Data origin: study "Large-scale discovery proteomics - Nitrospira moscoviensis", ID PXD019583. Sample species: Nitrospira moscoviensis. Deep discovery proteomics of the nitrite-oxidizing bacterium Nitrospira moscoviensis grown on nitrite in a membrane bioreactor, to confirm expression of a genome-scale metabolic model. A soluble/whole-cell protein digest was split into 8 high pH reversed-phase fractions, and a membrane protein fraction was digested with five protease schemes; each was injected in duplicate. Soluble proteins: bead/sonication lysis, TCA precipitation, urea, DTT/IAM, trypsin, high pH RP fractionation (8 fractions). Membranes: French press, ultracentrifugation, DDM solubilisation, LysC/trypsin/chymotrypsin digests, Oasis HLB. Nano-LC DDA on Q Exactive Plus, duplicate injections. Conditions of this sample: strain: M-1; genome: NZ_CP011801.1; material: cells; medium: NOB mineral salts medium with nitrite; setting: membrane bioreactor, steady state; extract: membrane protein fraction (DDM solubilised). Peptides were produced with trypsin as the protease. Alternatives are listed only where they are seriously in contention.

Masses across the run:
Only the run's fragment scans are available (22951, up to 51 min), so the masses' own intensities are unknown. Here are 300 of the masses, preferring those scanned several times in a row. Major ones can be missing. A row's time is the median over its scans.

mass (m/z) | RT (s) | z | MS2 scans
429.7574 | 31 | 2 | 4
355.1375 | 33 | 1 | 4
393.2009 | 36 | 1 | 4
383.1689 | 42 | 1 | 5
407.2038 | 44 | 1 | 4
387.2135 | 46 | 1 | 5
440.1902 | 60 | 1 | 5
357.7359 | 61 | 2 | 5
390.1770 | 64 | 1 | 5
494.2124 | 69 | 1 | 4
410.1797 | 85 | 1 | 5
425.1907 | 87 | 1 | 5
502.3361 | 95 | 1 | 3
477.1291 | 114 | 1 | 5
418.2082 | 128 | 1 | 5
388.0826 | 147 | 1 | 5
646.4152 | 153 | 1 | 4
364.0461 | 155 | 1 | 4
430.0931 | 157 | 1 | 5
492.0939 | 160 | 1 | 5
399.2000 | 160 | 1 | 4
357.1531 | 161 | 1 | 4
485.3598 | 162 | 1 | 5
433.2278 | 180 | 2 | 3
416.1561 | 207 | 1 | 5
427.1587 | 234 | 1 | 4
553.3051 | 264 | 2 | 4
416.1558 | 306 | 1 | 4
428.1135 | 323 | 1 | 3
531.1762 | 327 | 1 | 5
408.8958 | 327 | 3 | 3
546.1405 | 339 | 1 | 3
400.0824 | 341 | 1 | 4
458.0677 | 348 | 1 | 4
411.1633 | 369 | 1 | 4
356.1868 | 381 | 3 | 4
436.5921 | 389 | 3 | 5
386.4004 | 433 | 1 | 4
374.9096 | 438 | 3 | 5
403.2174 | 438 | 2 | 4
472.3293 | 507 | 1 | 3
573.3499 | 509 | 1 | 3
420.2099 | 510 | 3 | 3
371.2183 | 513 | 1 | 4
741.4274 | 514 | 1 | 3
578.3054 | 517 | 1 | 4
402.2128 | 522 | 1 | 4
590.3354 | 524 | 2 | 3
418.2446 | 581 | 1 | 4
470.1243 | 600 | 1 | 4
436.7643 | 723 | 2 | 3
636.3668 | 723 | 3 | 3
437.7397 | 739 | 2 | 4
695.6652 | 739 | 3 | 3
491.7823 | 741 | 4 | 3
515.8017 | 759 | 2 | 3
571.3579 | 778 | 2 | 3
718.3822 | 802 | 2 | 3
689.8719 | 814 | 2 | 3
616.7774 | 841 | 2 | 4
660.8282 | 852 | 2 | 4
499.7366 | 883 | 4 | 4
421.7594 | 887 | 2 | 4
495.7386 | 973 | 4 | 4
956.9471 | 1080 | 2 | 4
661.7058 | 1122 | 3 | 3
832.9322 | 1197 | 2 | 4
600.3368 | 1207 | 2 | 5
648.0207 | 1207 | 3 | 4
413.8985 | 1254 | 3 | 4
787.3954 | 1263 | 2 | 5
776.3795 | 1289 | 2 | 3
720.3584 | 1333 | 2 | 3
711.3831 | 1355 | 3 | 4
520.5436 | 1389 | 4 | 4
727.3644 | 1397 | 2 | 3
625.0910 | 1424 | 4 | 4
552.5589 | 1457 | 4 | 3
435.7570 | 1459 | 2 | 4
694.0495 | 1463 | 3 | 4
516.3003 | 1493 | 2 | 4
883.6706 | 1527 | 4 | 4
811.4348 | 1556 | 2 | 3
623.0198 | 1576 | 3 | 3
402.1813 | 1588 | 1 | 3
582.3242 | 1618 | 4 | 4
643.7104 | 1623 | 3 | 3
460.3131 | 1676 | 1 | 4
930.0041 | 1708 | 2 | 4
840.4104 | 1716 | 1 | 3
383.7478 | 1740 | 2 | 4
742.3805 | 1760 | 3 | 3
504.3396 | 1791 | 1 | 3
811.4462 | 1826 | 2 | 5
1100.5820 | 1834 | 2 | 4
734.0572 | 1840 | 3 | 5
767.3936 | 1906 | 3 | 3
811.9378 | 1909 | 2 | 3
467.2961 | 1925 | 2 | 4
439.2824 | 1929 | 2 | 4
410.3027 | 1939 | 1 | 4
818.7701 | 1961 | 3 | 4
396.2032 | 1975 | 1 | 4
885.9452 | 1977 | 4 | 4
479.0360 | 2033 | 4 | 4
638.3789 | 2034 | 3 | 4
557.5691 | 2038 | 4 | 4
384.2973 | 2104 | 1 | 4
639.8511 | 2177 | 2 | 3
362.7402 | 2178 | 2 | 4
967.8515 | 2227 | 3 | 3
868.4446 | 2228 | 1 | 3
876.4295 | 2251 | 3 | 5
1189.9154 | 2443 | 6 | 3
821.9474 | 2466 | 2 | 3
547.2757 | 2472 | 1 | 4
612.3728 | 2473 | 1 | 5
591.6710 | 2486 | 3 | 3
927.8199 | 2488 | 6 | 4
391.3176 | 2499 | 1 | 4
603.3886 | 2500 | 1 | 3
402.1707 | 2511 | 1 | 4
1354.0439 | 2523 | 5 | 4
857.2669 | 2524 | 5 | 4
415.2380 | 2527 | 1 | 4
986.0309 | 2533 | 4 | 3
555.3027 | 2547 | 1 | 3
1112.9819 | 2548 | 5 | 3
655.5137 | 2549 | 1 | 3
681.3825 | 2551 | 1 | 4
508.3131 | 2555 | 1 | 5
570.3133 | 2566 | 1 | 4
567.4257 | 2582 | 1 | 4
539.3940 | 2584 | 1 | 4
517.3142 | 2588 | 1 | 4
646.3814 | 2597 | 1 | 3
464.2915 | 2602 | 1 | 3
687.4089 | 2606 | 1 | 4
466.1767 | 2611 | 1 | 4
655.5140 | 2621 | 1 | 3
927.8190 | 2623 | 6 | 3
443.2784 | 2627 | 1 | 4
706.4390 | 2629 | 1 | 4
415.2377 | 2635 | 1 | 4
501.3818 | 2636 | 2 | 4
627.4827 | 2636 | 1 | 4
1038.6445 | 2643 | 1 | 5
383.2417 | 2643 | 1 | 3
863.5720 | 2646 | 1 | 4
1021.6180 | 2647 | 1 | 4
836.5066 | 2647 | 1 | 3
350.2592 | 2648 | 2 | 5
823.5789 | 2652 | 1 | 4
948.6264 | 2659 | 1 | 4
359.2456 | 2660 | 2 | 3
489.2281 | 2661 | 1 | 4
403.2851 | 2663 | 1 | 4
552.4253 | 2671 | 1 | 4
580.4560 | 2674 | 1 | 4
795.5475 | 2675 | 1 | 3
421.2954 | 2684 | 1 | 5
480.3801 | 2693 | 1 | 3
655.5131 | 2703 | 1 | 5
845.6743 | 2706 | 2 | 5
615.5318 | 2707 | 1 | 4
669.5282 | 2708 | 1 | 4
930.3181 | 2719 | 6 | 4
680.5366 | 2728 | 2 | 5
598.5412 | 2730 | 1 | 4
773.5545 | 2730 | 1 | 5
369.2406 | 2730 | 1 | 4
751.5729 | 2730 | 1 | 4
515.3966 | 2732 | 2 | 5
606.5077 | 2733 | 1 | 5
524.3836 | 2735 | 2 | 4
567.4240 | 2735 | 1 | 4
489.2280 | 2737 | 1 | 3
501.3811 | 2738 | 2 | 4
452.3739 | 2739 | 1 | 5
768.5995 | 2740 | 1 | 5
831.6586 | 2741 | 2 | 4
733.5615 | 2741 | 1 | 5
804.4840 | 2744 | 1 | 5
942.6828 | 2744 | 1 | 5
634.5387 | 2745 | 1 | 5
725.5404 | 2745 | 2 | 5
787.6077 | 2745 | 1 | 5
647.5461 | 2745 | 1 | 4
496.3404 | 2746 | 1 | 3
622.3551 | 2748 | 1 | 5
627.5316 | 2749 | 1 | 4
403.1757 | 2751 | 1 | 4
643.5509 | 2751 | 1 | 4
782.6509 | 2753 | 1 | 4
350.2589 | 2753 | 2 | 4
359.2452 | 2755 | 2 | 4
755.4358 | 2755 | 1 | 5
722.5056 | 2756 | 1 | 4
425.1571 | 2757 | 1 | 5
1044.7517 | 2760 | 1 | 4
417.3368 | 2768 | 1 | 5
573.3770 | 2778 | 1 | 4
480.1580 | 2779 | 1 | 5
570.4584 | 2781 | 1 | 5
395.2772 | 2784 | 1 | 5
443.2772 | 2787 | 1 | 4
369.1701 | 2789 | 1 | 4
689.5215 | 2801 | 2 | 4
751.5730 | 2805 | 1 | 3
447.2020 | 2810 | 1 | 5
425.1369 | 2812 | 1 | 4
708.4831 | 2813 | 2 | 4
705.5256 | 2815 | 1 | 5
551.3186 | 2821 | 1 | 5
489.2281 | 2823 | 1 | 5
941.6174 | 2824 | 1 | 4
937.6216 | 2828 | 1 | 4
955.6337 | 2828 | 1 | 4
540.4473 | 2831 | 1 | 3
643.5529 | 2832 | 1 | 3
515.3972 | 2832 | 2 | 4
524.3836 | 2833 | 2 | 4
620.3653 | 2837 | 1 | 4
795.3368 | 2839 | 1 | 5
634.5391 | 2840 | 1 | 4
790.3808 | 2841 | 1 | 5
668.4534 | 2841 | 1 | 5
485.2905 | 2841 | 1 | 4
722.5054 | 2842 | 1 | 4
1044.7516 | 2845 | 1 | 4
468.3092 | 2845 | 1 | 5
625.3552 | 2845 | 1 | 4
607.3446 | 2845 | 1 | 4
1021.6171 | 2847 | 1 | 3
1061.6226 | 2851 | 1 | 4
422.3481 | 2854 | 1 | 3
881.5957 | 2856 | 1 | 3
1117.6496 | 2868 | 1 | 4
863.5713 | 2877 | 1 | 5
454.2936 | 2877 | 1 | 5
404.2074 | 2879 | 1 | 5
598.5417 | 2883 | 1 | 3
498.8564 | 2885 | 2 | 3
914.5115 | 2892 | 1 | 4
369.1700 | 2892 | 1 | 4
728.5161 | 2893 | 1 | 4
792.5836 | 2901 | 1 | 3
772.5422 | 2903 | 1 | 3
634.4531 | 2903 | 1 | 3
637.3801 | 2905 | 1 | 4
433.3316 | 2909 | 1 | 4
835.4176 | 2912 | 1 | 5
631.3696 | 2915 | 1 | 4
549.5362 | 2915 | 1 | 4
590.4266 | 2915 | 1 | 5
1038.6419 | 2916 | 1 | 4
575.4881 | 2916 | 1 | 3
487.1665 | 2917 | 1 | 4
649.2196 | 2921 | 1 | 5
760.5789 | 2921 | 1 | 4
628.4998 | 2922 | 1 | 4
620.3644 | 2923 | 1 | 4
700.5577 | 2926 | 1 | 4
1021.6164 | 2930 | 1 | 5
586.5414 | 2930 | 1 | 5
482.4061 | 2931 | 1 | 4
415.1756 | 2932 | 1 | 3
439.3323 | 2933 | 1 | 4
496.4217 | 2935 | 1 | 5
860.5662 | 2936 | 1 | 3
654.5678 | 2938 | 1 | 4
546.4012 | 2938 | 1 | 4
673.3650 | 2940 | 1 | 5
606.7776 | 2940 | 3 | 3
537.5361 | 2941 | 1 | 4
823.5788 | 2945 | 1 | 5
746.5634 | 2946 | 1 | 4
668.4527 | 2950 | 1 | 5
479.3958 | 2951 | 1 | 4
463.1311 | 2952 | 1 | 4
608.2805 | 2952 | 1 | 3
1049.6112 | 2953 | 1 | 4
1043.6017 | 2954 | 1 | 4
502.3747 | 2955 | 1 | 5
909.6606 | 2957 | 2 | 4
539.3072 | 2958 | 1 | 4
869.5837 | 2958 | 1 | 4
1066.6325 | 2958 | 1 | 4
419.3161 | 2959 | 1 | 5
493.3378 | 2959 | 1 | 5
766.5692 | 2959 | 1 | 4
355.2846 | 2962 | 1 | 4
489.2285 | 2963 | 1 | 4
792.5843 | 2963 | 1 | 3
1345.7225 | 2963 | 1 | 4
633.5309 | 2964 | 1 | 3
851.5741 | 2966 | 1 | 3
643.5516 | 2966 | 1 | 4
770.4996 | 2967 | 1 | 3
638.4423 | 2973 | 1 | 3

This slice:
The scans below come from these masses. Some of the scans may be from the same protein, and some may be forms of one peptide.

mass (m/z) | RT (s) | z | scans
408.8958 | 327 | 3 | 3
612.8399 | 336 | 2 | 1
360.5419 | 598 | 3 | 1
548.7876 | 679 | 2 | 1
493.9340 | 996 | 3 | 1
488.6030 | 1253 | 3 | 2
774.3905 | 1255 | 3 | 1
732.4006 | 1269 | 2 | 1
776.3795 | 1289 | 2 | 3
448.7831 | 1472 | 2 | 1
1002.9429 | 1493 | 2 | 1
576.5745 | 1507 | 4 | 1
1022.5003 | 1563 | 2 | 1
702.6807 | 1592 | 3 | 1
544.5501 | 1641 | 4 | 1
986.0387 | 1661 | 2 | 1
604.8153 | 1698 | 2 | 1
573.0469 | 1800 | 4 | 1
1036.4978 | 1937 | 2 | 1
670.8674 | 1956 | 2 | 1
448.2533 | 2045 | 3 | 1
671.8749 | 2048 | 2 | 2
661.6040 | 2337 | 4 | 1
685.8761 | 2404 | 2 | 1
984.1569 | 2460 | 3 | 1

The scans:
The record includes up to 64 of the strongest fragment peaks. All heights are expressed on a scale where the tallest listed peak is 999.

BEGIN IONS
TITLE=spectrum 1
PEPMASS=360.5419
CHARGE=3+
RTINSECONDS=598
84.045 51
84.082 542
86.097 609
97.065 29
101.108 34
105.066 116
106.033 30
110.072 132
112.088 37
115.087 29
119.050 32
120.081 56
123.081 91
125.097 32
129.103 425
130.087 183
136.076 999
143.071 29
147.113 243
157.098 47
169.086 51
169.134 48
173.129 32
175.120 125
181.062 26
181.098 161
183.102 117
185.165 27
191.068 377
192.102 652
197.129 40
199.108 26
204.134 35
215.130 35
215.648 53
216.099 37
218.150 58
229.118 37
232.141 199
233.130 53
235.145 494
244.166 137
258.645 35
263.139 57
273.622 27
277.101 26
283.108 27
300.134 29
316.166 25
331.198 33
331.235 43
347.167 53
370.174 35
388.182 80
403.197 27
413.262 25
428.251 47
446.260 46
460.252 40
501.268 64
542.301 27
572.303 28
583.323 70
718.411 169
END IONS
Peak labels:
y1: 147.11
y2: 218.15
y3: 331.24
y4: 446.26
y6^2: 331.20
y7: 718.41
b2: 263.14
y1-18: 129.10
y1-17: 130.09
y4-18: 428.25
a2: 235.15
internal-GSKD: 388.18
immonium K-17: 84.08
immonium L/I: 86.10
immonium K: 101.11
immonium Y: 136.08
Best candidate: VYVGSKDIAK, 0.99
Source protein: Small ribosomal subunit protein uS8 (rpsH, A0A0K2G9M0)

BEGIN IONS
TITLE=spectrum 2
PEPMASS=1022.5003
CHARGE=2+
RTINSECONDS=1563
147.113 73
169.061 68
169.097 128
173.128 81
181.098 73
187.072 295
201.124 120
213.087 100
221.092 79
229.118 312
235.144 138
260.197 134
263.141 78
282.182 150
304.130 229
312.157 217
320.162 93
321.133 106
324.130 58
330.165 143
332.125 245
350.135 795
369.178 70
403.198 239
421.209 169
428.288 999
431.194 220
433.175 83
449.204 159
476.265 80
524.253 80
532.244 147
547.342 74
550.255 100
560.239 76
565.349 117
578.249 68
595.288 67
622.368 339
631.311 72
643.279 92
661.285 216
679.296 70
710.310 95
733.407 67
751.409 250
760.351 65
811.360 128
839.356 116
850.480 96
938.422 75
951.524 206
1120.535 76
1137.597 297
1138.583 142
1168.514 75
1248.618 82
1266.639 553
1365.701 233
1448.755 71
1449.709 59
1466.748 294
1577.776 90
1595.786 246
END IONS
Peak labels:
y1: 147.11
y2: 260.20
y4: 428.29
y5: 565.35
y6: 622.37
y7: 751.41
y8: 850.48
y9: 951.52
y9^2: 476.27
y11: 1137.60
y12: 1266.64
y13: 1365.70
y14: 1466.75
y15: 1595.79
b2: 187.07
b3: 350.14
b4: 449.20
b5: 578.25
b6: 679.30
y7-18: 733.41
y12-18: 1248.62
y14-18: 1448.76
y14-17: 1449.71
y15-18: 1577.78
b2-18: 169.06
b3-18: 332.13
b4-18: 431.19
b5-18: 560.24
b6-18: 661.29
b7-18: 760.35
a4: 421.21
a5: 550.26
internal-PA: 169.10
internal-TV-28: 173.13
internal-TV: 201.12
internal-GY: 221.09
internal-VE: 229.12
internal-YV-28: 235.14
internal-YV: 263.14
internal-PAL: 282.18
internal-VET-18: 312.16
internal-GYV: 320.16
internal-EGH: 324.13
internal-VET: 330.17
Best candidate: EGYVETVEDATVEGHPALK, 0.99
Source protein: Small ribosomal subunit protein uS8 (rpsH, A0A0K2G9M0)

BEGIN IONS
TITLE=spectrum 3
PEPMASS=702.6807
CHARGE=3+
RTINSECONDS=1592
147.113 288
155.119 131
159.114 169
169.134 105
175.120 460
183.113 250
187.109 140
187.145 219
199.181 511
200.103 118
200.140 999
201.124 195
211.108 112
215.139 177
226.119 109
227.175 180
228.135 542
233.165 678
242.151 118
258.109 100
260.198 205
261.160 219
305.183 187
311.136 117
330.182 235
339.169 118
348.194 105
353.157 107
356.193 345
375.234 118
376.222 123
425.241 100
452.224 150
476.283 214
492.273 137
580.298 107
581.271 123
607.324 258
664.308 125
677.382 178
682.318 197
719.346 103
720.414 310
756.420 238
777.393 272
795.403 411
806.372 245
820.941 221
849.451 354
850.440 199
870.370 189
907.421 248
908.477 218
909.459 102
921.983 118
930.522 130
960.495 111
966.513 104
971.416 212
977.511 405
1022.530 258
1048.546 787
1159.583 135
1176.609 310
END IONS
Peak labels:
y1: 147.11
y3: 305.18
y4: 376.22
y8: 870.37
y9: 971.42
b4: 353.16
b5: 452.22
b6: 581.27
b7: 682.32
b8: 795.40
b9: 908.48
b10: 1022.53
y2-18: 200.14
y2-17: 201.12
y7-64: 719.35
y8-64: 806.37
y9-64: 907.42
b7-18: 664.31
b8-18: 777.39
Best candidate: GASHVETLINLTSM(ox)MEASAK, 0.50 / GASHVETLINLTSMM(ox)EASAK, 0.45
Source protein: Lipoprotein (NITMOv2_4118, A0A0K2GHS3)

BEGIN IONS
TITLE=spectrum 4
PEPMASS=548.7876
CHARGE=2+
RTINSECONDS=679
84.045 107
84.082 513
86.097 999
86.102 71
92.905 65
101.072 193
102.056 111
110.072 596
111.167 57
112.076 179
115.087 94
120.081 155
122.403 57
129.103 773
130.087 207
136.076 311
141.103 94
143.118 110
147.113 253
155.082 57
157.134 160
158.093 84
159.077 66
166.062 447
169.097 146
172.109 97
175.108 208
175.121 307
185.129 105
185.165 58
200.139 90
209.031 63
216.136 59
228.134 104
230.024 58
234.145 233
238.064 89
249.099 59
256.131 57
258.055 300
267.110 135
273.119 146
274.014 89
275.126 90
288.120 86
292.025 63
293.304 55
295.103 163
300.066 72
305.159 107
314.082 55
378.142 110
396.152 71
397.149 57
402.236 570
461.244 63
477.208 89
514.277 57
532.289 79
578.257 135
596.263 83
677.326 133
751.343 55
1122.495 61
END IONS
Peak labels:
y1: 147.11
y2: 234.15
y4: 402.24
b1: 166.06
b2: 295.10
b3: 396.15
b5: 596.26
y1-18: 129.10
y1-17: 130.09
y2-18: 216.14
b3-18: 378.14
b4-18: 477.21
b5-18: 578.26
b6-18: 677.33
a2: 267.11
internal-PAS: 256.13
immonium E-18: 84.05
immonium K-17: 84.08
immonium E: 102.06
immonium H: 110.07
Best candidate: (fo)-HETVTVPASK, 0.85
Source protein: Small ribosomal subunit protein uS8 (rpsH, A0A0K2G9M0)

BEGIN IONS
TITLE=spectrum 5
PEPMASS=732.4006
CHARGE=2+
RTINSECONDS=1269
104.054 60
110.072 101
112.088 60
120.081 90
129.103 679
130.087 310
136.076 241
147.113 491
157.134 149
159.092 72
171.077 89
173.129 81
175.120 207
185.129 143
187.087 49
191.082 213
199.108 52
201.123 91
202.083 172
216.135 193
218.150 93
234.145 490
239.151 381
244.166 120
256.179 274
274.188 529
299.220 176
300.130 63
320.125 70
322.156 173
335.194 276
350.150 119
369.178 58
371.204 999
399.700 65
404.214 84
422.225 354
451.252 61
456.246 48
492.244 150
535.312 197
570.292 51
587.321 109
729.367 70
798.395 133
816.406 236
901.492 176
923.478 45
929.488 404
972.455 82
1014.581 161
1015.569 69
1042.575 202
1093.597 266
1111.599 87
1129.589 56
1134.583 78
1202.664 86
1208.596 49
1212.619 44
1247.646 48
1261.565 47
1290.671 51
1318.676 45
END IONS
Peak labels:
y1: 147.11
y2: 234.15
y3: 335.19
y4: 422.23
y5: 535.31
y11: 1093.60
b2: 256.18
b3: 371.20
b7: 729.37
b8: 816.41
b9: 929.49
b10: 1042.58
y1-18: 129.10
y1-17: 130.09
y2-18: 216.14
y4-18: 404.21
b2-17: 239.15
b8-18: 798.40
b8-18^2: 399.70
b9-18^2: 456.25
b11-18: 1111.60
a9: 901.49
a10: 1014.58
internal-SI-28: 173.13
internal-SI: 201.12
immonium M: 104.05
immonium R-17: 112.09
Best candidate: VRN(deam)GIGMSILSTSK, 0.99
Source protein: Small ribosomal subunit protein uS8 (rpsH, A0A0K2G9M0)

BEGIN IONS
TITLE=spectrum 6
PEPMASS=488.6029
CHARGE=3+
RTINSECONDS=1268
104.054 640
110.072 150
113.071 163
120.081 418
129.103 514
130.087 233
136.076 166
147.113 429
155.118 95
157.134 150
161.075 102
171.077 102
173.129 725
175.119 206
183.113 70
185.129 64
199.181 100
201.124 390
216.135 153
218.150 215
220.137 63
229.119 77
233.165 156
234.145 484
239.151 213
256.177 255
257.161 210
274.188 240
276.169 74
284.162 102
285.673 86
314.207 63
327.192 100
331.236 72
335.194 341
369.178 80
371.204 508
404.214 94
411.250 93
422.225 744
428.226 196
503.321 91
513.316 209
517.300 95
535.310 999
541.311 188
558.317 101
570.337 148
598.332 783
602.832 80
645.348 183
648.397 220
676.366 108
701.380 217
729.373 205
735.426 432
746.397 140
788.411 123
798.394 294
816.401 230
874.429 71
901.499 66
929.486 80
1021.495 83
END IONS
The same neutral mass as scan 5, in a different charge state and at about the same time. Shared peaks include that scan's b7, b8, b9, y1, y2, y3, y4 and y5.
Peak labels:
y1: 147.11
y2: 234.15
y3: 335.19
y4: 422.23
y5: 535.31
y6: 648.40
y7: 735.43
b2: 256.18
b3: 371.20
b4: 428.23
b5: 541.31
b6: 598.33
b7: 729.37
b8: 816.40
b9: 929.49
y1-18: 129.10
y1-17: 130.09
y2-18: 216.14
y4-18: 404.21
y5-18: 517.30
b2-17: 239.15
b8-18: 798.39
a5: 513.32
a6: 570.34
a7: 701.38
a8: 788.41
a9: 901.50
internal-SI-28: 173.13
internal-SI-18: 183.11
internal-SI: 201.12
internal-SIL: 314.21
immonium M: 104.05
Best candidate: VRN(deam)GIGMSILSTSK, 0.98
Source protein: Small ribosomal subunit protein uS8 (rpsH, A0A0K2G9M0)

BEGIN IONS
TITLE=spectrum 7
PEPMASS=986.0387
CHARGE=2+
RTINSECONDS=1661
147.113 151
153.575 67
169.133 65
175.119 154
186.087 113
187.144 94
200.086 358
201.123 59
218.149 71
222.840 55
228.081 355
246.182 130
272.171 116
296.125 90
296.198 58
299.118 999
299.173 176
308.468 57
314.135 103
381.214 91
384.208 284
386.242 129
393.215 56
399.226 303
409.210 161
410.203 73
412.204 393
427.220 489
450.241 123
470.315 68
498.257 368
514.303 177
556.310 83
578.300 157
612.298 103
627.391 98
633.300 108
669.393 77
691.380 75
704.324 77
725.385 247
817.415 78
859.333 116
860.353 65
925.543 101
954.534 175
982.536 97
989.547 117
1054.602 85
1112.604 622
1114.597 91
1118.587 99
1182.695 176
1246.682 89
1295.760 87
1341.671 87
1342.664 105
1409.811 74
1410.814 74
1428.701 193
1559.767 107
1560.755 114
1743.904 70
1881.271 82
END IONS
Peak labels:
y1: 147.11
y2: 246.18
y3: 393.22
y4: 450.24
y5: 578.30
y6: 691.38
y9: 989.55
y10: 1118.59
y11: 1246.68
b3: 314.14
b4: 427.22
b5: 498.26
b6: 612.30
b7: 725.39
b9: 982.54
y4-64: 386.24
y5-64: 514.30
y9-64: 925.54
y13-64: 1409.81
b3-18: 296.13
b4-18: 409.21
a4: 399.23
a9: 954.53
internal-LAN: 299.17
y13-64 13C: 1410.81
Best candidate: (pyro)-QTTLANLKEGQLIQGM(ox)VK, 0.99
Source protein: Small ribosomal subunit protein bS1 (rpsA, A0A0K2G782)

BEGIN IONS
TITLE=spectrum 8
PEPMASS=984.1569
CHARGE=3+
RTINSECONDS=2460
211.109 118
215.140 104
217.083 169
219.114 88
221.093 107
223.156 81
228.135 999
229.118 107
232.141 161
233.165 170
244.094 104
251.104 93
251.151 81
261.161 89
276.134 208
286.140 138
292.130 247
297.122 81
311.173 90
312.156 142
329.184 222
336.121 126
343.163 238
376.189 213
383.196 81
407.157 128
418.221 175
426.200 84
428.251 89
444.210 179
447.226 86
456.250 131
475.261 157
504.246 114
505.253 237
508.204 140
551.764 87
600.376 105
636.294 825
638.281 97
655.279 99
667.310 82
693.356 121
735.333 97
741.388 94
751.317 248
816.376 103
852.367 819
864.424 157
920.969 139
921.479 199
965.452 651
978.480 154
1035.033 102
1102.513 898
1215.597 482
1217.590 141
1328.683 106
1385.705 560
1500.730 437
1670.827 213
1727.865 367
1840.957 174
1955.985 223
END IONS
Peak labels:
y2: 232.14
y3: 418.22
y4: 505.25
y5: 636.29
y6: 751.32
y7: 852.37
y8: 965.45
y9: 1102.51
y9^2: 551.76
y10: 1215.60
y11: 1328.68
y12: 1385.71
y12^2: 693.36
y13: 1500.73
y15: 1670.83
y16: 1727.87
y16^2: 864.42
y17: 1840.96
y17^2: 920.97
y18: 1955.99
y18^2: 978.48
y19^2: 1035.03
b2: 228.14
b3: 329.18
b4: 444.21
b7: 735.33
b2-17: 211.11
b3-18: 311.17
b3-17: 312.16
b4-18: 426.20
internal-IT: 215.14
internal-TD: 217.08
internal-AF: 219.11
internal-YG: 221.09
internal-LH-28: 223.16
internal-ID: 229.12
internal-FI-28: 233.17
internal-LH: 251.15
internal-FI: 261.16
internal-GAF: 276.13
internal-DLG: 286.14
internal-YGA: 292.13
internal-DYG: 336.12
internal-DLGG: 343.16
internal-FID: 376.19
internal-DYGA: 407.16
internal-AFID: 447.23
y17^2 13C: 921.48
Best candidate: NITDYGAFIDLGGIDGLLHITDMSWGR, 0.99
Source protein: Small ribosomal subunit protein bS1 (rpsA, A0A0K2G782)

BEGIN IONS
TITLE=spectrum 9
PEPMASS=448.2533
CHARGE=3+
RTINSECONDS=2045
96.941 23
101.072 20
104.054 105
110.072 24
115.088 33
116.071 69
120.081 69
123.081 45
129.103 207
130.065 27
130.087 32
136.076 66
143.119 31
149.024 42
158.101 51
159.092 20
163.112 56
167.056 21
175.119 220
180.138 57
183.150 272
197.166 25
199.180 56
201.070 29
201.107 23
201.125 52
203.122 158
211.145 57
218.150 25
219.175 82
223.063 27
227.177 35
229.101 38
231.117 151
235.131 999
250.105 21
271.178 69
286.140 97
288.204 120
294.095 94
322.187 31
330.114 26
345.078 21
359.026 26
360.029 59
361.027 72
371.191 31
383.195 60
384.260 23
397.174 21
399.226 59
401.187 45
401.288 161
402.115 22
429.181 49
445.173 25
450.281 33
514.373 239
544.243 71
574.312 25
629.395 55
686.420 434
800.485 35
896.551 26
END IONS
Peak labels:
y1: 175.12
y2: 288.20
y3: 401.29
y4: 514.37
y5: 629.40
y6: 686.42
y8: 896.55
b2: 231.12
b5: 544.24
y2-17: 271.18
y3-17: 384.26
b4-18: 429.18
a2: 203.12
internal-IGD: 286.14
internal-DPIG: 383.20
internal-IGDL: 399.23
immonium M: 104.05
Best candidate: MVTDPIGDLLIR, 0.99
Source protein: Small ribosomal subunit protein uS8 (rpsH, A0A0K2G9M0)

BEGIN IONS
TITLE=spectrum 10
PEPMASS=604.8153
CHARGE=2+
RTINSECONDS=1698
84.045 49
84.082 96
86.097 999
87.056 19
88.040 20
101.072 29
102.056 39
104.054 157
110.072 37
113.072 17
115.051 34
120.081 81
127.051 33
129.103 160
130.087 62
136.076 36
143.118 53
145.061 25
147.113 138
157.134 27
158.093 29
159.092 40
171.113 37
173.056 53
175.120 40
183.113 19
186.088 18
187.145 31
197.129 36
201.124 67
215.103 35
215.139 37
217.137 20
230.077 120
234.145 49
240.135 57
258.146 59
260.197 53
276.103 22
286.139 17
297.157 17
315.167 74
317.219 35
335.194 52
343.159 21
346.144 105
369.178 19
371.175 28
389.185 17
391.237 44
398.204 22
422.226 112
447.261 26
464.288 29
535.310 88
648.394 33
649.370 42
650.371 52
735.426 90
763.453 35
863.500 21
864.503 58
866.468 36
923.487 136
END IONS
Against scan 5, this peptide measures about 255.17 Da lighter. Recurring here: scan 5's y1, y2, y3, y4 and y5.
Peak labels:
y1: 147.11
y2: 234.15
y3: 335.19
y4: 422.23
y5: 535.31
y6: 648.39
y7: 735.43
y8: 866.47
y9: 923.49
b2: 173.06
b3: 286.14
b4: 343.16
y1-18: 129.10
y1-17: 130.09
a1: 88.04
a2: 145.06
a3: 258.15
a4: 315.17
internal-GI-28: 143.12
internal-GI: 171.11
internal-SI-18: 183.11
internal-SI: 201.12
internal-GMS: 276.10
internal-IGMS: 389.19
immonium K-17: 84.08
immonium L/I: 86.10
immonium M: 104.05
Best candidate: N(deam)GIGMSILSTSK, 0.98
Source protein: Small ribosomal subunit protein uS8 (rpsH, A0A0K2G9M0)

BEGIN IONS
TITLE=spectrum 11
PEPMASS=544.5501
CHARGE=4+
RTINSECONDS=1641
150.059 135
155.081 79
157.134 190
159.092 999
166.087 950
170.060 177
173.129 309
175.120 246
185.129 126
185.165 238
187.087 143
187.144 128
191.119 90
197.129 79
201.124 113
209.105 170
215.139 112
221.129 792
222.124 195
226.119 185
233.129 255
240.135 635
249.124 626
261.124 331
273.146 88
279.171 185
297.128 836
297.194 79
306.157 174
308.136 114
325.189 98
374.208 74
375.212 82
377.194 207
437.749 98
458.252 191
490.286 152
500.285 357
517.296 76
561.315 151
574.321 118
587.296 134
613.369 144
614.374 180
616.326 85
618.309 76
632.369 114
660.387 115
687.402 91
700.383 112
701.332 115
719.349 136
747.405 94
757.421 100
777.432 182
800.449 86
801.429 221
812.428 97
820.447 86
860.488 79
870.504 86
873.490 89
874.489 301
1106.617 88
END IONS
Peak labels:
y1: 166.09
y2: 279.17
b7: 747.41
b7^2: 374.21
b15^2: 820.45
b2-18: 240.14
b5-18^2: 273.15
b6-18: 616.33
b8-18: 800.45
b8-17: 801.43
internal-KPA: 297.19
internal-PAH: 306.16
internal-PAHA: 377.19
internal-PAHALA: 561.32
immonium W: 159.09
Best candidate: EKPAHALAVTHNKELWAIF, 0.60
Source protein: Lipoprotein (NITMOv2_4118, A0A0K2GHS3), if the peptide is right

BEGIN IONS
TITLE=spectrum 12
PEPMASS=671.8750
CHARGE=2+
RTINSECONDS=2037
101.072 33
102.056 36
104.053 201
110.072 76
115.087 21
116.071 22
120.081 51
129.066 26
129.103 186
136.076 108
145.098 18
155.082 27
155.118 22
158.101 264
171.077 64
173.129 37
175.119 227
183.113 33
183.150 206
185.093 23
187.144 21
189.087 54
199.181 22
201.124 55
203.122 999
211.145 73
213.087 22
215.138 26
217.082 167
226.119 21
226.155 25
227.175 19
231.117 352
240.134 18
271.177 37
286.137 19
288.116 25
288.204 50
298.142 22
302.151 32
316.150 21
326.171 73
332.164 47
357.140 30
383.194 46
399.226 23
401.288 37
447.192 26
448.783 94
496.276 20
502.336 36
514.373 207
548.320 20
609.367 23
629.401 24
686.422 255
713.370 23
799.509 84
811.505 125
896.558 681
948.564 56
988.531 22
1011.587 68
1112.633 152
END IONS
Same neutral mass as scan 9, at another charge and at about the same time. Shared peaks include scan 9's b2, y1, y2, y3, y4, y5, y6 and y8.
Peak labels:
y1: 175.12
y2: 288.20
y3: 401.29
y4: 514.37
y5: 629.40
y6: 686.42
y7: 799.51
y8: 896.56
y8^2: 448.78
y9: 1011.59
y10: 1112.63
b2: 231.12
b3: 332.16
b4: 447.19
y2-17: 271.18
a2: 203.12
internal-VT-28: 173.13
internal-VT-18: 183.11
internal-PI-28: 183.15
internal-DP-28: 185.09
internal-TD-28: 189.09
internal-LL-28: 199.18
internal-VT: 201.12
internal-PI: 211.15
internal-DP: 213.09
internal-TD: 217.08
internal-LL: 227.18
internal-VTD-18: 298.14
internal-VTD: 316.15
internal-DPI: 326.17
internal-DPIG: 383.19
internal-IGDL: 399.23
internal-PIGDL: 496.28
immonium M: 104.05
Best candidate: MVTDPIGDLLIR, 0.99
Source protein: Small ribosomal subunit protein uS8 (rpsH, A0A0K2G9M0)

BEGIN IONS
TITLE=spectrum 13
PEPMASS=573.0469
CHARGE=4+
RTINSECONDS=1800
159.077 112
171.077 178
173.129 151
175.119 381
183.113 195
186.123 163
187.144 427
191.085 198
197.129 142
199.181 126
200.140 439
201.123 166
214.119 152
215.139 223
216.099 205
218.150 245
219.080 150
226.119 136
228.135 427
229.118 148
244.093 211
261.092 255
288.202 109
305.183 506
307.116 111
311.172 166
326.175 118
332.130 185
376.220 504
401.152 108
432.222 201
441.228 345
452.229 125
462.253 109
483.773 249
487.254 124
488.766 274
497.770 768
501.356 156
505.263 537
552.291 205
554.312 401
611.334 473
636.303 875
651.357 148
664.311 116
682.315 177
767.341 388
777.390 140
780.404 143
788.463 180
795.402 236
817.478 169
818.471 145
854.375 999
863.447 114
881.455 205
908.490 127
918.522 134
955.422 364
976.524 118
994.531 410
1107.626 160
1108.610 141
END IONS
Peak labels:
y2: 218.15
y3: 305.18
y4: 376.22
y5: 505.26
y6: 636.30
y7: 767.34
y8: 854.38
y9: 955.42
b2: 200.14
b6: 552.29
b7: 651.36
b8: 780.40
b9: 881.46
b9^2: 441.23
b10: 994.53
b10^2: 497.77
b11: 1107.63
b11^2: 554.31
b12^2: 611.33
y2-17: 201.12
y5-18: 487.25
b2-17: 183.11
b4-17: 311.17
b9-18: 863.45
b9-18^2: 432.22
b10-18: 976.52
b10-18^2: 488.77
internal-AS: 159.08
internal-KG: 186.12
internal-TL-28: 187.14
internal-SM-28: 191.09
internal-TL-18: 197.13
internal-TL: 215.14
internal-GAS: 216.10
internal-SM: 219.08
internal-IN: 228.14
internal-VE: 229.12
internal-ME: 261.09
internal-MEA: 332.13
Best candidate: AKGASHVETLINLTSMMEASAK, 0.99
Source protein: Lipoprotein (NITMOv2_4118, A0A0K2GHS3)

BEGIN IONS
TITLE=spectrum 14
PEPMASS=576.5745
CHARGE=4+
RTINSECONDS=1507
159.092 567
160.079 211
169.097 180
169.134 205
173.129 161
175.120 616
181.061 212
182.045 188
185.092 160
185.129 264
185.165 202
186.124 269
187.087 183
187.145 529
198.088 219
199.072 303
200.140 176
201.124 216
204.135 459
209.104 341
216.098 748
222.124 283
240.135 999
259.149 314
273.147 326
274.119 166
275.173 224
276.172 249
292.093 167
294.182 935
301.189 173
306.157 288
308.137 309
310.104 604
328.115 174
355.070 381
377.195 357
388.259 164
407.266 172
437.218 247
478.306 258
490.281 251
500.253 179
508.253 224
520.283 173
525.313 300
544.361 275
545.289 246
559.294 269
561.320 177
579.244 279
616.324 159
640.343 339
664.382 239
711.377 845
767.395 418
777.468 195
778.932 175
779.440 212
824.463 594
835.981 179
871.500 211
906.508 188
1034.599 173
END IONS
Peak labels:
y2: 294.18
y3: 407.27
y3^2: 204.14
y4: 478.31
y5: 664.38
y6: 777.47
y7: 906.51
y8: 1034.60
y13^2: 778.93
y2-18: 276.17
b2-18: 240.14
b3-18^2: 169.10
b5-18: 545.29
b5-18^2: 273.15
b6-18: 616.32
internal-PAH: 306.16
internal-PAHA: 377.20
internal-ELWA: 500.25
immonium W: 159.09
y13^2 13C: 779.44
Best candidate: EKPAHALAVTHNKELWAIFK, 0.90
Source protein: Lipoprotein (NITMOv2_4118, A0A0K2GHS3)

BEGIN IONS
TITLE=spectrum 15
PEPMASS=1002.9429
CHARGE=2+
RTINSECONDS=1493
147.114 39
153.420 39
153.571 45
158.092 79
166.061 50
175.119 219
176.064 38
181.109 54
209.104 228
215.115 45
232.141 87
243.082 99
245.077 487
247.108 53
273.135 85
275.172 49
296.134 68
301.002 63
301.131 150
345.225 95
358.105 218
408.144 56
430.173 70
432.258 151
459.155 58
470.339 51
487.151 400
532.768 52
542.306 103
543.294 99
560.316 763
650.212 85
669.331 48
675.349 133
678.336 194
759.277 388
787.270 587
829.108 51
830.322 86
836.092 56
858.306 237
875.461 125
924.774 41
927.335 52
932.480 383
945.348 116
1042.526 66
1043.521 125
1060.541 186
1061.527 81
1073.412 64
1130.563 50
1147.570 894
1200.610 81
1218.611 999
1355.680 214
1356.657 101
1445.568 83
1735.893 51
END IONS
Peak labels:
y1: 175.12
y2: 232.14
y3: 345.23
y4: 432.26
y5: 560.32
y6: 675.35
y8: 875.46
y9: 932.48
y10: 1060.54
y11: 1147.57
y12: 1218.61
y13: 1355.68
y13^2: 678.34
b2: 243.08
b3: 358.11
b4: 487.15
b5: 650.21
b6: 787.27
b7: 858.31
b8: 945.35
b9: 1073.41
b13: 1445.57
y1-17: 158.09
y2-17: 215.12
y5-18: 542.31
y5-17: 543.29
y10-18: 1042.53
y10-17: 1043.52
y11-17: 1130.56
y12-18: 1200.61
y13-18^2: 669.33
b8-18: 927.34
a4: 459.16
a6: 759.28
a7: 830.32
internal-HA-28: 181.11
internal-HA: 209.10
internal-DE: 245.08
internal-YH-28: 273.14
internal-HAS: 296.13
internal-YH: 301.13
internal-DEY: 408.14
internal-EYH: 430.17
Best candidate: (pyro)-QMDEYHASQGSLDQSLGR, 0.99
Source protein: Small ribosomal subunit protein bS1 (rpsA, A0A0K2G782)

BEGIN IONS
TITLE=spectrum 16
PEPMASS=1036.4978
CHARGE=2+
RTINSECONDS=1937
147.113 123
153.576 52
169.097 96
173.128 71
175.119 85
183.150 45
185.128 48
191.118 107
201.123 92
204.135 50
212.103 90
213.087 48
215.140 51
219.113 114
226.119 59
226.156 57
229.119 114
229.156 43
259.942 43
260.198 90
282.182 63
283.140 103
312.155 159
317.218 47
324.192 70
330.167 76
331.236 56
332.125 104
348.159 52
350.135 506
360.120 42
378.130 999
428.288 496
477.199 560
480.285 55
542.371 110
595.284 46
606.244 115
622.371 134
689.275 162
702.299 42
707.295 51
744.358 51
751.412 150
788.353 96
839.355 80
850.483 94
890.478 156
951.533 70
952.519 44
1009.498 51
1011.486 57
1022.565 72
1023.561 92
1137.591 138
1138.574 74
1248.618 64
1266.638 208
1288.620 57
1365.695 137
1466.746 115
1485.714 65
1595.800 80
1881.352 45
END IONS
Against scan 2, this peptide measures about 27.99 Da heavier. Shared peaks include that scan's y7, y8, y9, y11, y12, y13, y14 and y15. Moved by the same mass: scan 2's b3 to 378.13, b4 to 477.20, b5 to 606.24, b6 to 707.30.
Peak labels:
y1: 147.11
y2: 260.20
y3: 331.24
y4: 428.29
y6: 622.37
y7: 751.41
y8: 850.48
y9: 951.53
y10: 1022.57
y11: 1137.59
y12: 1266.64
y13: 1365.70
y14: 1466.75
y15: 1595.80
b3: 378.13
b4: 477.20
b5: 606.24
b6: 707.30
y12-18: 1248.62
b3-18: 360.12
b6-18: 689.28
b7-18: 788.35
a3: 350.14
internal-PA: 169.10
internal-TV-28: 173.13
internal-AL: 185.13
internal-TV: 201.12
internal-VE: 229.12
internal-PAL: 282.18
internal-VET-18: 312.16
internal-VET: 330.17
y10 13C: 1023.56
Best candidate: (fo)-EGYVETVEDATVEGHPALK, 0.90
Source protein: Small ribosomal subunit protein uS8 (rpsH, A0A0K2G9M0)

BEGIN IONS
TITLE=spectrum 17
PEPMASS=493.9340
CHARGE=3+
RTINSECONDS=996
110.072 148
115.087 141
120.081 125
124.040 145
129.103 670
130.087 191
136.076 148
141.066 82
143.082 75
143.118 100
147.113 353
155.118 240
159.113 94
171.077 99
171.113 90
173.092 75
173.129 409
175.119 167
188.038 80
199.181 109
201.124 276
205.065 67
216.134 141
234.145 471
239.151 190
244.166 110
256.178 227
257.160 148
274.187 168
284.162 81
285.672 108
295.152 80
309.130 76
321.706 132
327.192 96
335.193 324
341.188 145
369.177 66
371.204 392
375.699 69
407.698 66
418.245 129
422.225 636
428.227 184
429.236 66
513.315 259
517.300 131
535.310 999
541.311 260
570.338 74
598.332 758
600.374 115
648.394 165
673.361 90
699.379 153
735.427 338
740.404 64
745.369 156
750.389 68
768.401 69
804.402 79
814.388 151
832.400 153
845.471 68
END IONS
Compared with scan 6, the neutral mass is about 15.99 Da heavier. Recurring here: scan 6's b6, y1, y2, y3, y4, y5, y6 and y7. Moved by the same mass: scan 6's b7 to 745.37, b8 to 832.40.
Peak labels:
y1: 147.11
y2: 234.15
y3: 335.19
y4: 422.23
y5: 535.31
y6: 648.39
y7: 735.43
b2: 256.18
b3: 371.20
b4: 428.23
b5: 541.31
b6: 598.33
b7: 745.37
b8: 832.40
y1-18: 129.10
y1-17: 130.09
y2-18: 216.13
y5-18: 517.30
b2-17: 239.15
b8-64: 768.40
b8-18: 814.39
b8-18^2: 407.70
a5: 513.32
a6: 570.34
a8: 804.40
internal-GI-28: 143.12
internal-GI: 171.11
internal-SI-28: 173.13
internal-SI: 201.12
internal-GM(ox): 205.07
Best candidate: VRN(deam)GIGM(ox)SILSTSK, 0.98
Source protein: Small ribosomal subunit protein uS8 (rpsH, A0A0K2G9M0)

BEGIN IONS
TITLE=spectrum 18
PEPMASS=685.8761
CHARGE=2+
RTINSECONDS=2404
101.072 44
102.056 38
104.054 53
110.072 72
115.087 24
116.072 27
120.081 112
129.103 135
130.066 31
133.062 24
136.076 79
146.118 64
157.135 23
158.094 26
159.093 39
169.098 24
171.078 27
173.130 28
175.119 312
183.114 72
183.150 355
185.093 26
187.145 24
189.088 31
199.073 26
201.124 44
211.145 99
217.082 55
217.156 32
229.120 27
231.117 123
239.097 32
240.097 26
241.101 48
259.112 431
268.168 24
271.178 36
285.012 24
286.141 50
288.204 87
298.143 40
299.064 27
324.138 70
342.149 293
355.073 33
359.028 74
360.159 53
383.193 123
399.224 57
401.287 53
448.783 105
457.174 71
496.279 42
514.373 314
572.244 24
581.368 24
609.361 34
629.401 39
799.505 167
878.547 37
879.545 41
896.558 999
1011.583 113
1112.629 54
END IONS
Against scan 9, the neutral mass is about 28.00 Da heavier. The peaks in common include that scan's y1, y2, y3, y4, y5 and y8. Shifted by that mass: that scan's b2 to 259.11, b5 to 572.24.
Peak labels:
y1: 175.12
y2: 288.20
y3: 401.29
y4: 514.37
y5: 629.40
y7: 799.51
y8: 896.56
y8^2: 448.78
y9: 1011.58
y10: 1112.63
b2: 259.11
b3: 360.16
b5: 572.24
y1-17: 158.09
y2-17: 271.18
y8-18: 878.55
b2-18: 241.10
b3-18: 342.15
b4-18: 457.17
a2: 231.12
internal-VT-28: 173.13
internal-VT-18: 183.11
internal-PI-28: 183.15
internal-TD-28: 189.09
internal-TD-18: 199.07
internal-VT: 201.12
internal-PI: 211.15
internal-TD: 217.08
internal-DL: 229.12
internal-PIG: 268.17
internal-IGD: 286.14
internal-DPIG: 383.19
internal-IGDL: 399.22
internal-PIGDL: 496.28
internal-PIGDLL: 609.36
immonium M: 104.05
y8-18 13C: 879.55
Best candidate: (fo)-MVTDPIGDLLIR, 0.80
Source protein: Small ribosomal subunit protein uS8 (rpsH, A0A0K2G9M0), if the peptide is right

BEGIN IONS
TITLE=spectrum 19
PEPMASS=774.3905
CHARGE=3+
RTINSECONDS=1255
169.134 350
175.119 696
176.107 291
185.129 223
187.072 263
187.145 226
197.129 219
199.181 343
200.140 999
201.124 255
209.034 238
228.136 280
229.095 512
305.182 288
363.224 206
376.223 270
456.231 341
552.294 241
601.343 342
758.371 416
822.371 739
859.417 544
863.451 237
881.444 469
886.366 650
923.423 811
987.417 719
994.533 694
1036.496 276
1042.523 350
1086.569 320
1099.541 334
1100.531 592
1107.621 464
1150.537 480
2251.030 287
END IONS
Compared with scan 13, the neutral mass is about 31.99 Da heavier. Recurring here: that scan's b2, b6, b9, b10, b11, y3 and y4. Shifted by that mass: scan 13's y8 to 886.37, y9 to 987.42.
Peak labels:
y3: 305.18
y4: 376.22
y8: 886.37
y9: 987.42
b2: 200.14
b6: 552.29
b9: 881.44
b10: 994.53
b11: 1107.62
y2-17: 201.12
y8-64: 822.37
y10-64: 1036.50
y11-64: 1150.54
b9-18: 863.45
Best candidate: AKGASHVETLINLTSM(ox)M(ox)EASAK, 0.90
Source protein: Lipoprotein (NITMOv2_4118, A0A0K2GHS3)

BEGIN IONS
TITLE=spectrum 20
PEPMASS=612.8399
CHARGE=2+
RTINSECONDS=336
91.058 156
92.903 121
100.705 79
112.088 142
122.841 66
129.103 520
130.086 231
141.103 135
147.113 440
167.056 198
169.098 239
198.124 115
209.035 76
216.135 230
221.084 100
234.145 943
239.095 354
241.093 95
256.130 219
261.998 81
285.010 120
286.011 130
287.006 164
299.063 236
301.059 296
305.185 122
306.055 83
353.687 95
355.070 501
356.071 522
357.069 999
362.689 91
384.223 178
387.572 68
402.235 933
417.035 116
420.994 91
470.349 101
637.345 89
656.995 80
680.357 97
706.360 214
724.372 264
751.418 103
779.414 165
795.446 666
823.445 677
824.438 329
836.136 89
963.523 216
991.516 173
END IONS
Relative to scan 4, this peptide measures about 128.10 Da heavier. Shared peaks include scan 4's y1, y2 and y4. Moved by the same mass: scan 4's b5 to 724.37 (b6 here).
Peak labels:
y1: 147.11
y2: 234.15
y3: 305.19
y4: 402.24
b6: 724.37
b6^2: 362.69
b7: 823.45
b9: 991.52
y1-18: 129.10
y1-17: 130.09
y2-18: 216.14
y4-18: 384.22
b6-18: 706.36
b6-18^2: 353.69
a7: 795.45
internal-PAS: 256.13
immonium R-17: 112.09
Best candidate: RHETVTVPASK, 0.99
Source protein: Small ribosomal subunit protein uS8 (rpsH, A0A0K2G9M0)

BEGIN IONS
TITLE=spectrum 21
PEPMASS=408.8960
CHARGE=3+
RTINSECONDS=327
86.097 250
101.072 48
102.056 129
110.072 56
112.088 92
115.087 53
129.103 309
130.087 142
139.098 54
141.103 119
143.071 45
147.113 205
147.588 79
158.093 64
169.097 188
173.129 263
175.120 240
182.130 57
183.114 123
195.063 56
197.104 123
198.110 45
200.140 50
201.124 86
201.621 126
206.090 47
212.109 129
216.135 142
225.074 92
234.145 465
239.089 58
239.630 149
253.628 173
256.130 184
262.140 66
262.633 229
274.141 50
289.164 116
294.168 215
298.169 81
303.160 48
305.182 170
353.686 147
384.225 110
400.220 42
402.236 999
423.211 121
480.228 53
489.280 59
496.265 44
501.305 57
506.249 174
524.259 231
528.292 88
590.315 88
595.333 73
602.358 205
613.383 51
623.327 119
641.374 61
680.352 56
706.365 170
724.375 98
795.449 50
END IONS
Same neutral mass as scan 20, in a different charge state and at about the same time. Recurring here: that scan's b6, y1, y2, y3 and y4.
Peak labels:
y1: 147.11
y2: 234.15
y3: 305.18
y4: 402.24
y4^2: 201.62
y5: 501.31
y6: 602.36
b2: 294.17
b2^2: 147.59
b3: 423.21
b3^2: 212.11
b4: 524.26
b4^2: 262.63
b5: 623.33
b6: 724.38
y1-18: 129.10
y1-17: 130.09
y2-18: 216.14
y4-18: 384.23
b4-18: 506.25
b4-18^2: 253.63
b5-18^2: 303.16
b6-18: 706.37
b6-18^2: 353.69
a4: 496.27
a5: 595.33
internal-PA-28: 141.10
internal-PA: 169.10
internal-TV-28: 173.13
internal-TV-18: 183.11
internal-TV: 201.12
internal-PAS: 256.13
immonium E: 102.06
immonium H: 110.07
immonium R-17: 112.09
Best candidate: RHETVTVPASK, 0.99
Source protein: Small ribosomal subunit protein uS8 (rpsH, A0A0K2G9M0)

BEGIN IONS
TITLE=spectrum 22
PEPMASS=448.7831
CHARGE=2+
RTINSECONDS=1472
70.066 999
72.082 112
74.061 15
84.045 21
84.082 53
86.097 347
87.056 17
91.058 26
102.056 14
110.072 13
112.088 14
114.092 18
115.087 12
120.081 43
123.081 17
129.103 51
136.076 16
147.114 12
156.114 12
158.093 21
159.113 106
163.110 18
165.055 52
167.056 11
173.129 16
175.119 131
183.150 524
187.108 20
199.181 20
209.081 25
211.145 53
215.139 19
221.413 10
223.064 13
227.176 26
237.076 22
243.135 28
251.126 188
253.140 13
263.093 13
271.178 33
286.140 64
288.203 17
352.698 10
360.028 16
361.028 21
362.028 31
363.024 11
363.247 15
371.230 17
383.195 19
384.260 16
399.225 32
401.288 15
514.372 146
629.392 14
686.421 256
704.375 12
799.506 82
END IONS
Relative to scan 12, this peptide measures about 446.18 Da lighter. Recurring here: scan 12's y1, y2, y3, y4, y6 and y7.
Peak labels:
y1: 175.12
y2: 288.20
y3: 401.29
y4: 514.37
y6: 686.42
y7: 799.51
b2: 211.15
b4: 383.20
y1-17: 158.09
y2-17: 271.18
y3-17: 384.26
a2: 183.15
internal-LL-28: 199.18
internal-LL: 227.18
internal-IGD: 286.14
internal-IGDL: 399.23
immonium P: 70.07
immonium L/I: 86.10
immonium R-17: 112.09
Best candidate: PIGDLLIR, 0.99
Source protein: Small ribosomal subunit protein uS8 (rpsH, A0A0K2G9M0)

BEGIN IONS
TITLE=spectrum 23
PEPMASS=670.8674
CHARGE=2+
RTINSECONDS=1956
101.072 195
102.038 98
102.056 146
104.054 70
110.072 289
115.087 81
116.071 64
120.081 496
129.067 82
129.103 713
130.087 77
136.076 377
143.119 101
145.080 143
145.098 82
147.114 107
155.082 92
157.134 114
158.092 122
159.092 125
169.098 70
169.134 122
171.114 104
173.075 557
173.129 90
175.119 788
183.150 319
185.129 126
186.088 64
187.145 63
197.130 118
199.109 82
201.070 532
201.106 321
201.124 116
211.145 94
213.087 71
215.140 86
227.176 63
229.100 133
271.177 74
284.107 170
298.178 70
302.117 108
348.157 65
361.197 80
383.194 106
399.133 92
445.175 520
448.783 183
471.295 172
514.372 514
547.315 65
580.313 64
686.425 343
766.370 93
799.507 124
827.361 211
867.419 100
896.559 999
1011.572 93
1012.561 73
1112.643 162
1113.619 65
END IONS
Peak labels: -
Best candidate: unknown

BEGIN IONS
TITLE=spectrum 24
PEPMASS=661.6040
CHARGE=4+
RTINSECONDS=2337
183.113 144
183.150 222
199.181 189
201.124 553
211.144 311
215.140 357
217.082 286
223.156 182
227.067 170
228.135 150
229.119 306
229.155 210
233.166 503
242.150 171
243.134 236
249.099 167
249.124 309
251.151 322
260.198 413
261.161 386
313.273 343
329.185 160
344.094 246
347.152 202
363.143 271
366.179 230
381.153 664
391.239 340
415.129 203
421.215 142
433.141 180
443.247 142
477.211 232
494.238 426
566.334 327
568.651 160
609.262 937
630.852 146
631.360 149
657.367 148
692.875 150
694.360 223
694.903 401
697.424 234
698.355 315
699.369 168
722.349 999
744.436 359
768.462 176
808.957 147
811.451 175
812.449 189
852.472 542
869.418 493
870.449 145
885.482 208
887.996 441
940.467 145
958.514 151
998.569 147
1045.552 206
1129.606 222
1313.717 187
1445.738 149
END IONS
Peak labels:
y2: 260.20
y3: 391.24
y9^2: 566.33
y10^2: 630.85
y11^2: 694.90
y12^2: 744.44
y13^2: 808.96
y14^2: 852.47
y14^3: 568.65
y15^2: 888.00
b3: 381.15
b4: 494.24
b5: 609.26
b6: 722.35
b7: 869.42
b2-17: 227.07
b3-18: 363.14
b4-17: 477.21
internal-LD-28: 201.12
internal-TL: 215.14
internal-SE: 217.08
internal-HL-28: 223.16
internal-LD: 229.12
internal-LF-28: 233.17
internal-LQ: 242.15
internal-EL: 243.13
internal-HL: 251.15
internal-LF: 261.16
internal-HLD: 366.18
Best candidate: DQHLDLFASEVKELRETLQMLK, 0.99
Source protein: Lipoprotein (NITMOv2_4118, A0A0K2GHS3)

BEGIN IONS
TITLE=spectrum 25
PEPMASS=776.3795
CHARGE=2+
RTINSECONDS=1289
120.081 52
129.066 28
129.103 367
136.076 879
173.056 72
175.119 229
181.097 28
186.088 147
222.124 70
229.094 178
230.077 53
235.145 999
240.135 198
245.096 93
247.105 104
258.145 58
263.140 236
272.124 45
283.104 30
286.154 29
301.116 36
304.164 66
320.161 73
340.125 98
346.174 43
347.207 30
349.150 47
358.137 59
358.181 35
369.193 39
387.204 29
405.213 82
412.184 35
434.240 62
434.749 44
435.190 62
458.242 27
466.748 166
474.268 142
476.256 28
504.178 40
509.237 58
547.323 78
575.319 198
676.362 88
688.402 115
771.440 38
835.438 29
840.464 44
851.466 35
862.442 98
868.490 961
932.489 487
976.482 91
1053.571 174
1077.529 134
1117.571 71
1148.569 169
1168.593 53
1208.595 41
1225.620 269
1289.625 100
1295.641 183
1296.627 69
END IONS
Peak labels:
y1: 175.12
y2: 304.16
y4: 474.27
y5: 575.32
y6: 688.40
y7: 835.44
y8: 932.49
y8^2: 466.75
y10: 1117.57
y12: 1289.63
b2: 263.14
b3: 320.16
b4: 435.19
y2-18: 286.15
y7-64: 771.44
y8-64: 868.49
y8-64^2: 434.75
y10-64: 1053.57
y11-64: 1168.59
y12-64: 1225.62
a2: 235.15
internal-GD: 173.06
internal-GQ: 186.09
internal-GDG: 230.08
internal-PM(ox): 245.10
internal-VGD: 272.12
internal-DGQ: 301.12
internal-GDGQ: 358.14
internal-PM(ox)I: 358.18
immonium Y: 136.08
Best candidate: YVGDGQPM(ox)ITGLER, 0.99
Source protein: Small ribosomal subunit protein uS8 (rpsH, A0A0K2G9M0)
Likely interfering peptide: EKFATNWELSTAR, 2+, precursor 776.89. Ions: b2 258.15, y3 347.21, b3 405.21, y4 434.24, y5 547.32, y6 676.36, y7 862.44, y8 976.48, y10 1148.57, y11 1295.64

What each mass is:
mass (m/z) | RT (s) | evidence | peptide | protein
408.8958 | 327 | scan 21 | RHETVTVPASK | rpsH
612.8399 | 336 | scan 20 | RHETVTVPASK | rpsH
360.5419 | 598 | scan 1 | VYVGSKDIAK | rpsH
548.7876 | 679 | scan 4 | (fo)-HETVTVPASK | rpsH
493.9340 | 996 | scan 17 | VRN(deam)GIGM(ox)SILSTSK | rpsH
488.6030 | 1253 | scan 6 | VRN(deam)GIGMSILSTSK | rpsH
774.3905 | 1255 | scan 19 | AKGASHVETLINLTSM(ox)M(ox)EASAK | Lipoprotein (A0A0K2GHS3)
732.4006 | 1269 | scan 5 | VRN(deam)GIGMSILSTSK | rpsH
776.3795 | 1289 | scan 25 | YVGDGQPM(ox)ITGLER | rpsH
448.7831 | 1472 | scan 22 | PIGDLLIR | rpsH
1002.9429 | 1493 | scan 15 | (pyro)-QMDEYHASQGSLDQSLGR | rpsA
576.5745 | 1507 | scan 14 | EKPAHALAVTHNKELWAIFK | Lipoprotein (A0A0K2GHS3)
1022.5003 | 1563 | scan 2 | EGYVETVEDATVEGHPALK | rpsH
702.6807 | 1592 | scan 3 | GASHVETLINLTSM(ox)MEASAK (site uncertain) | Lipoprotein (A0A0K2GHS3)
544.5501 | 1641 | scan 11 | EKPAHALAVTHNKELWAIF (uncertain) | Lipoprotein (A0A0K2GHS3), if the peptide is right
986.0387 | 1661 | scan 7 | (pyro)-QTTLANLKEGQLIQGM(ox)VK | rpsA
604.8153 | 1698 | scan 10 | N(deam)GIGMSILSTSK | rpsH
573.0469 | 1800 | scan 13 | AKGASHVETLINLTSMMEASAK | Lipoprotein (A0A0K2GHS3)
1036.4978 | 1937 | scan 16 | (fo)-EGYVETVEDATVEGHPALK | rpsH
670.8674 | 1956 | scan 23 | no label | -
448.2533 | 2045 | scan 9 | MVTDPIGDLLIR | rpsH
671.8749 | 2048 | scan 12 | MVTDPIGDLLIR | rpsH
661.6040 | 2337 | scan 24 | DQHLDLFASEVKELRETLQMLK | Lipoprotein (A0A0K2GHS3)
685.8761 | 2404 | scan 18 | (fo)-MVTDPIGDLLIR (uncertain) | rpsH, if the peptide is right
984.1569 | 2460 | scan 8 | NITDYGAFIDLGGIDGLLHITDMSWGR | rpsA

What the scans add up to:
- Scans 1, 2, 4, 5, 6, 9, 10, 12, 16, 17, 20, 21, 22 and 25: 9 peptides of Small ribosomal subunit protein uS8 (rpsH, A0A0K2G9M0). These scans cover residues 1-12, 20-30, 42-60, 65-78 and 86-109 of its 131 residues. Scan 18 may belong here too.
- Scans 3, 13, 14, 19 and 24: 4 peptides of Lipoprotein (NITMOv2_4118, A0A0K2GHS3). These scans cover residues 35-56, 91-110 and 123-144 of its 144 residues. Scan 11 may belong here too.
- Scans 7, 8 and 15: 3 peptides of Small ribosomal subunit protein bS1 (rpsA, A0A0K2G782). These scans cover residues 191-235 and 539-556 of its 569 residues.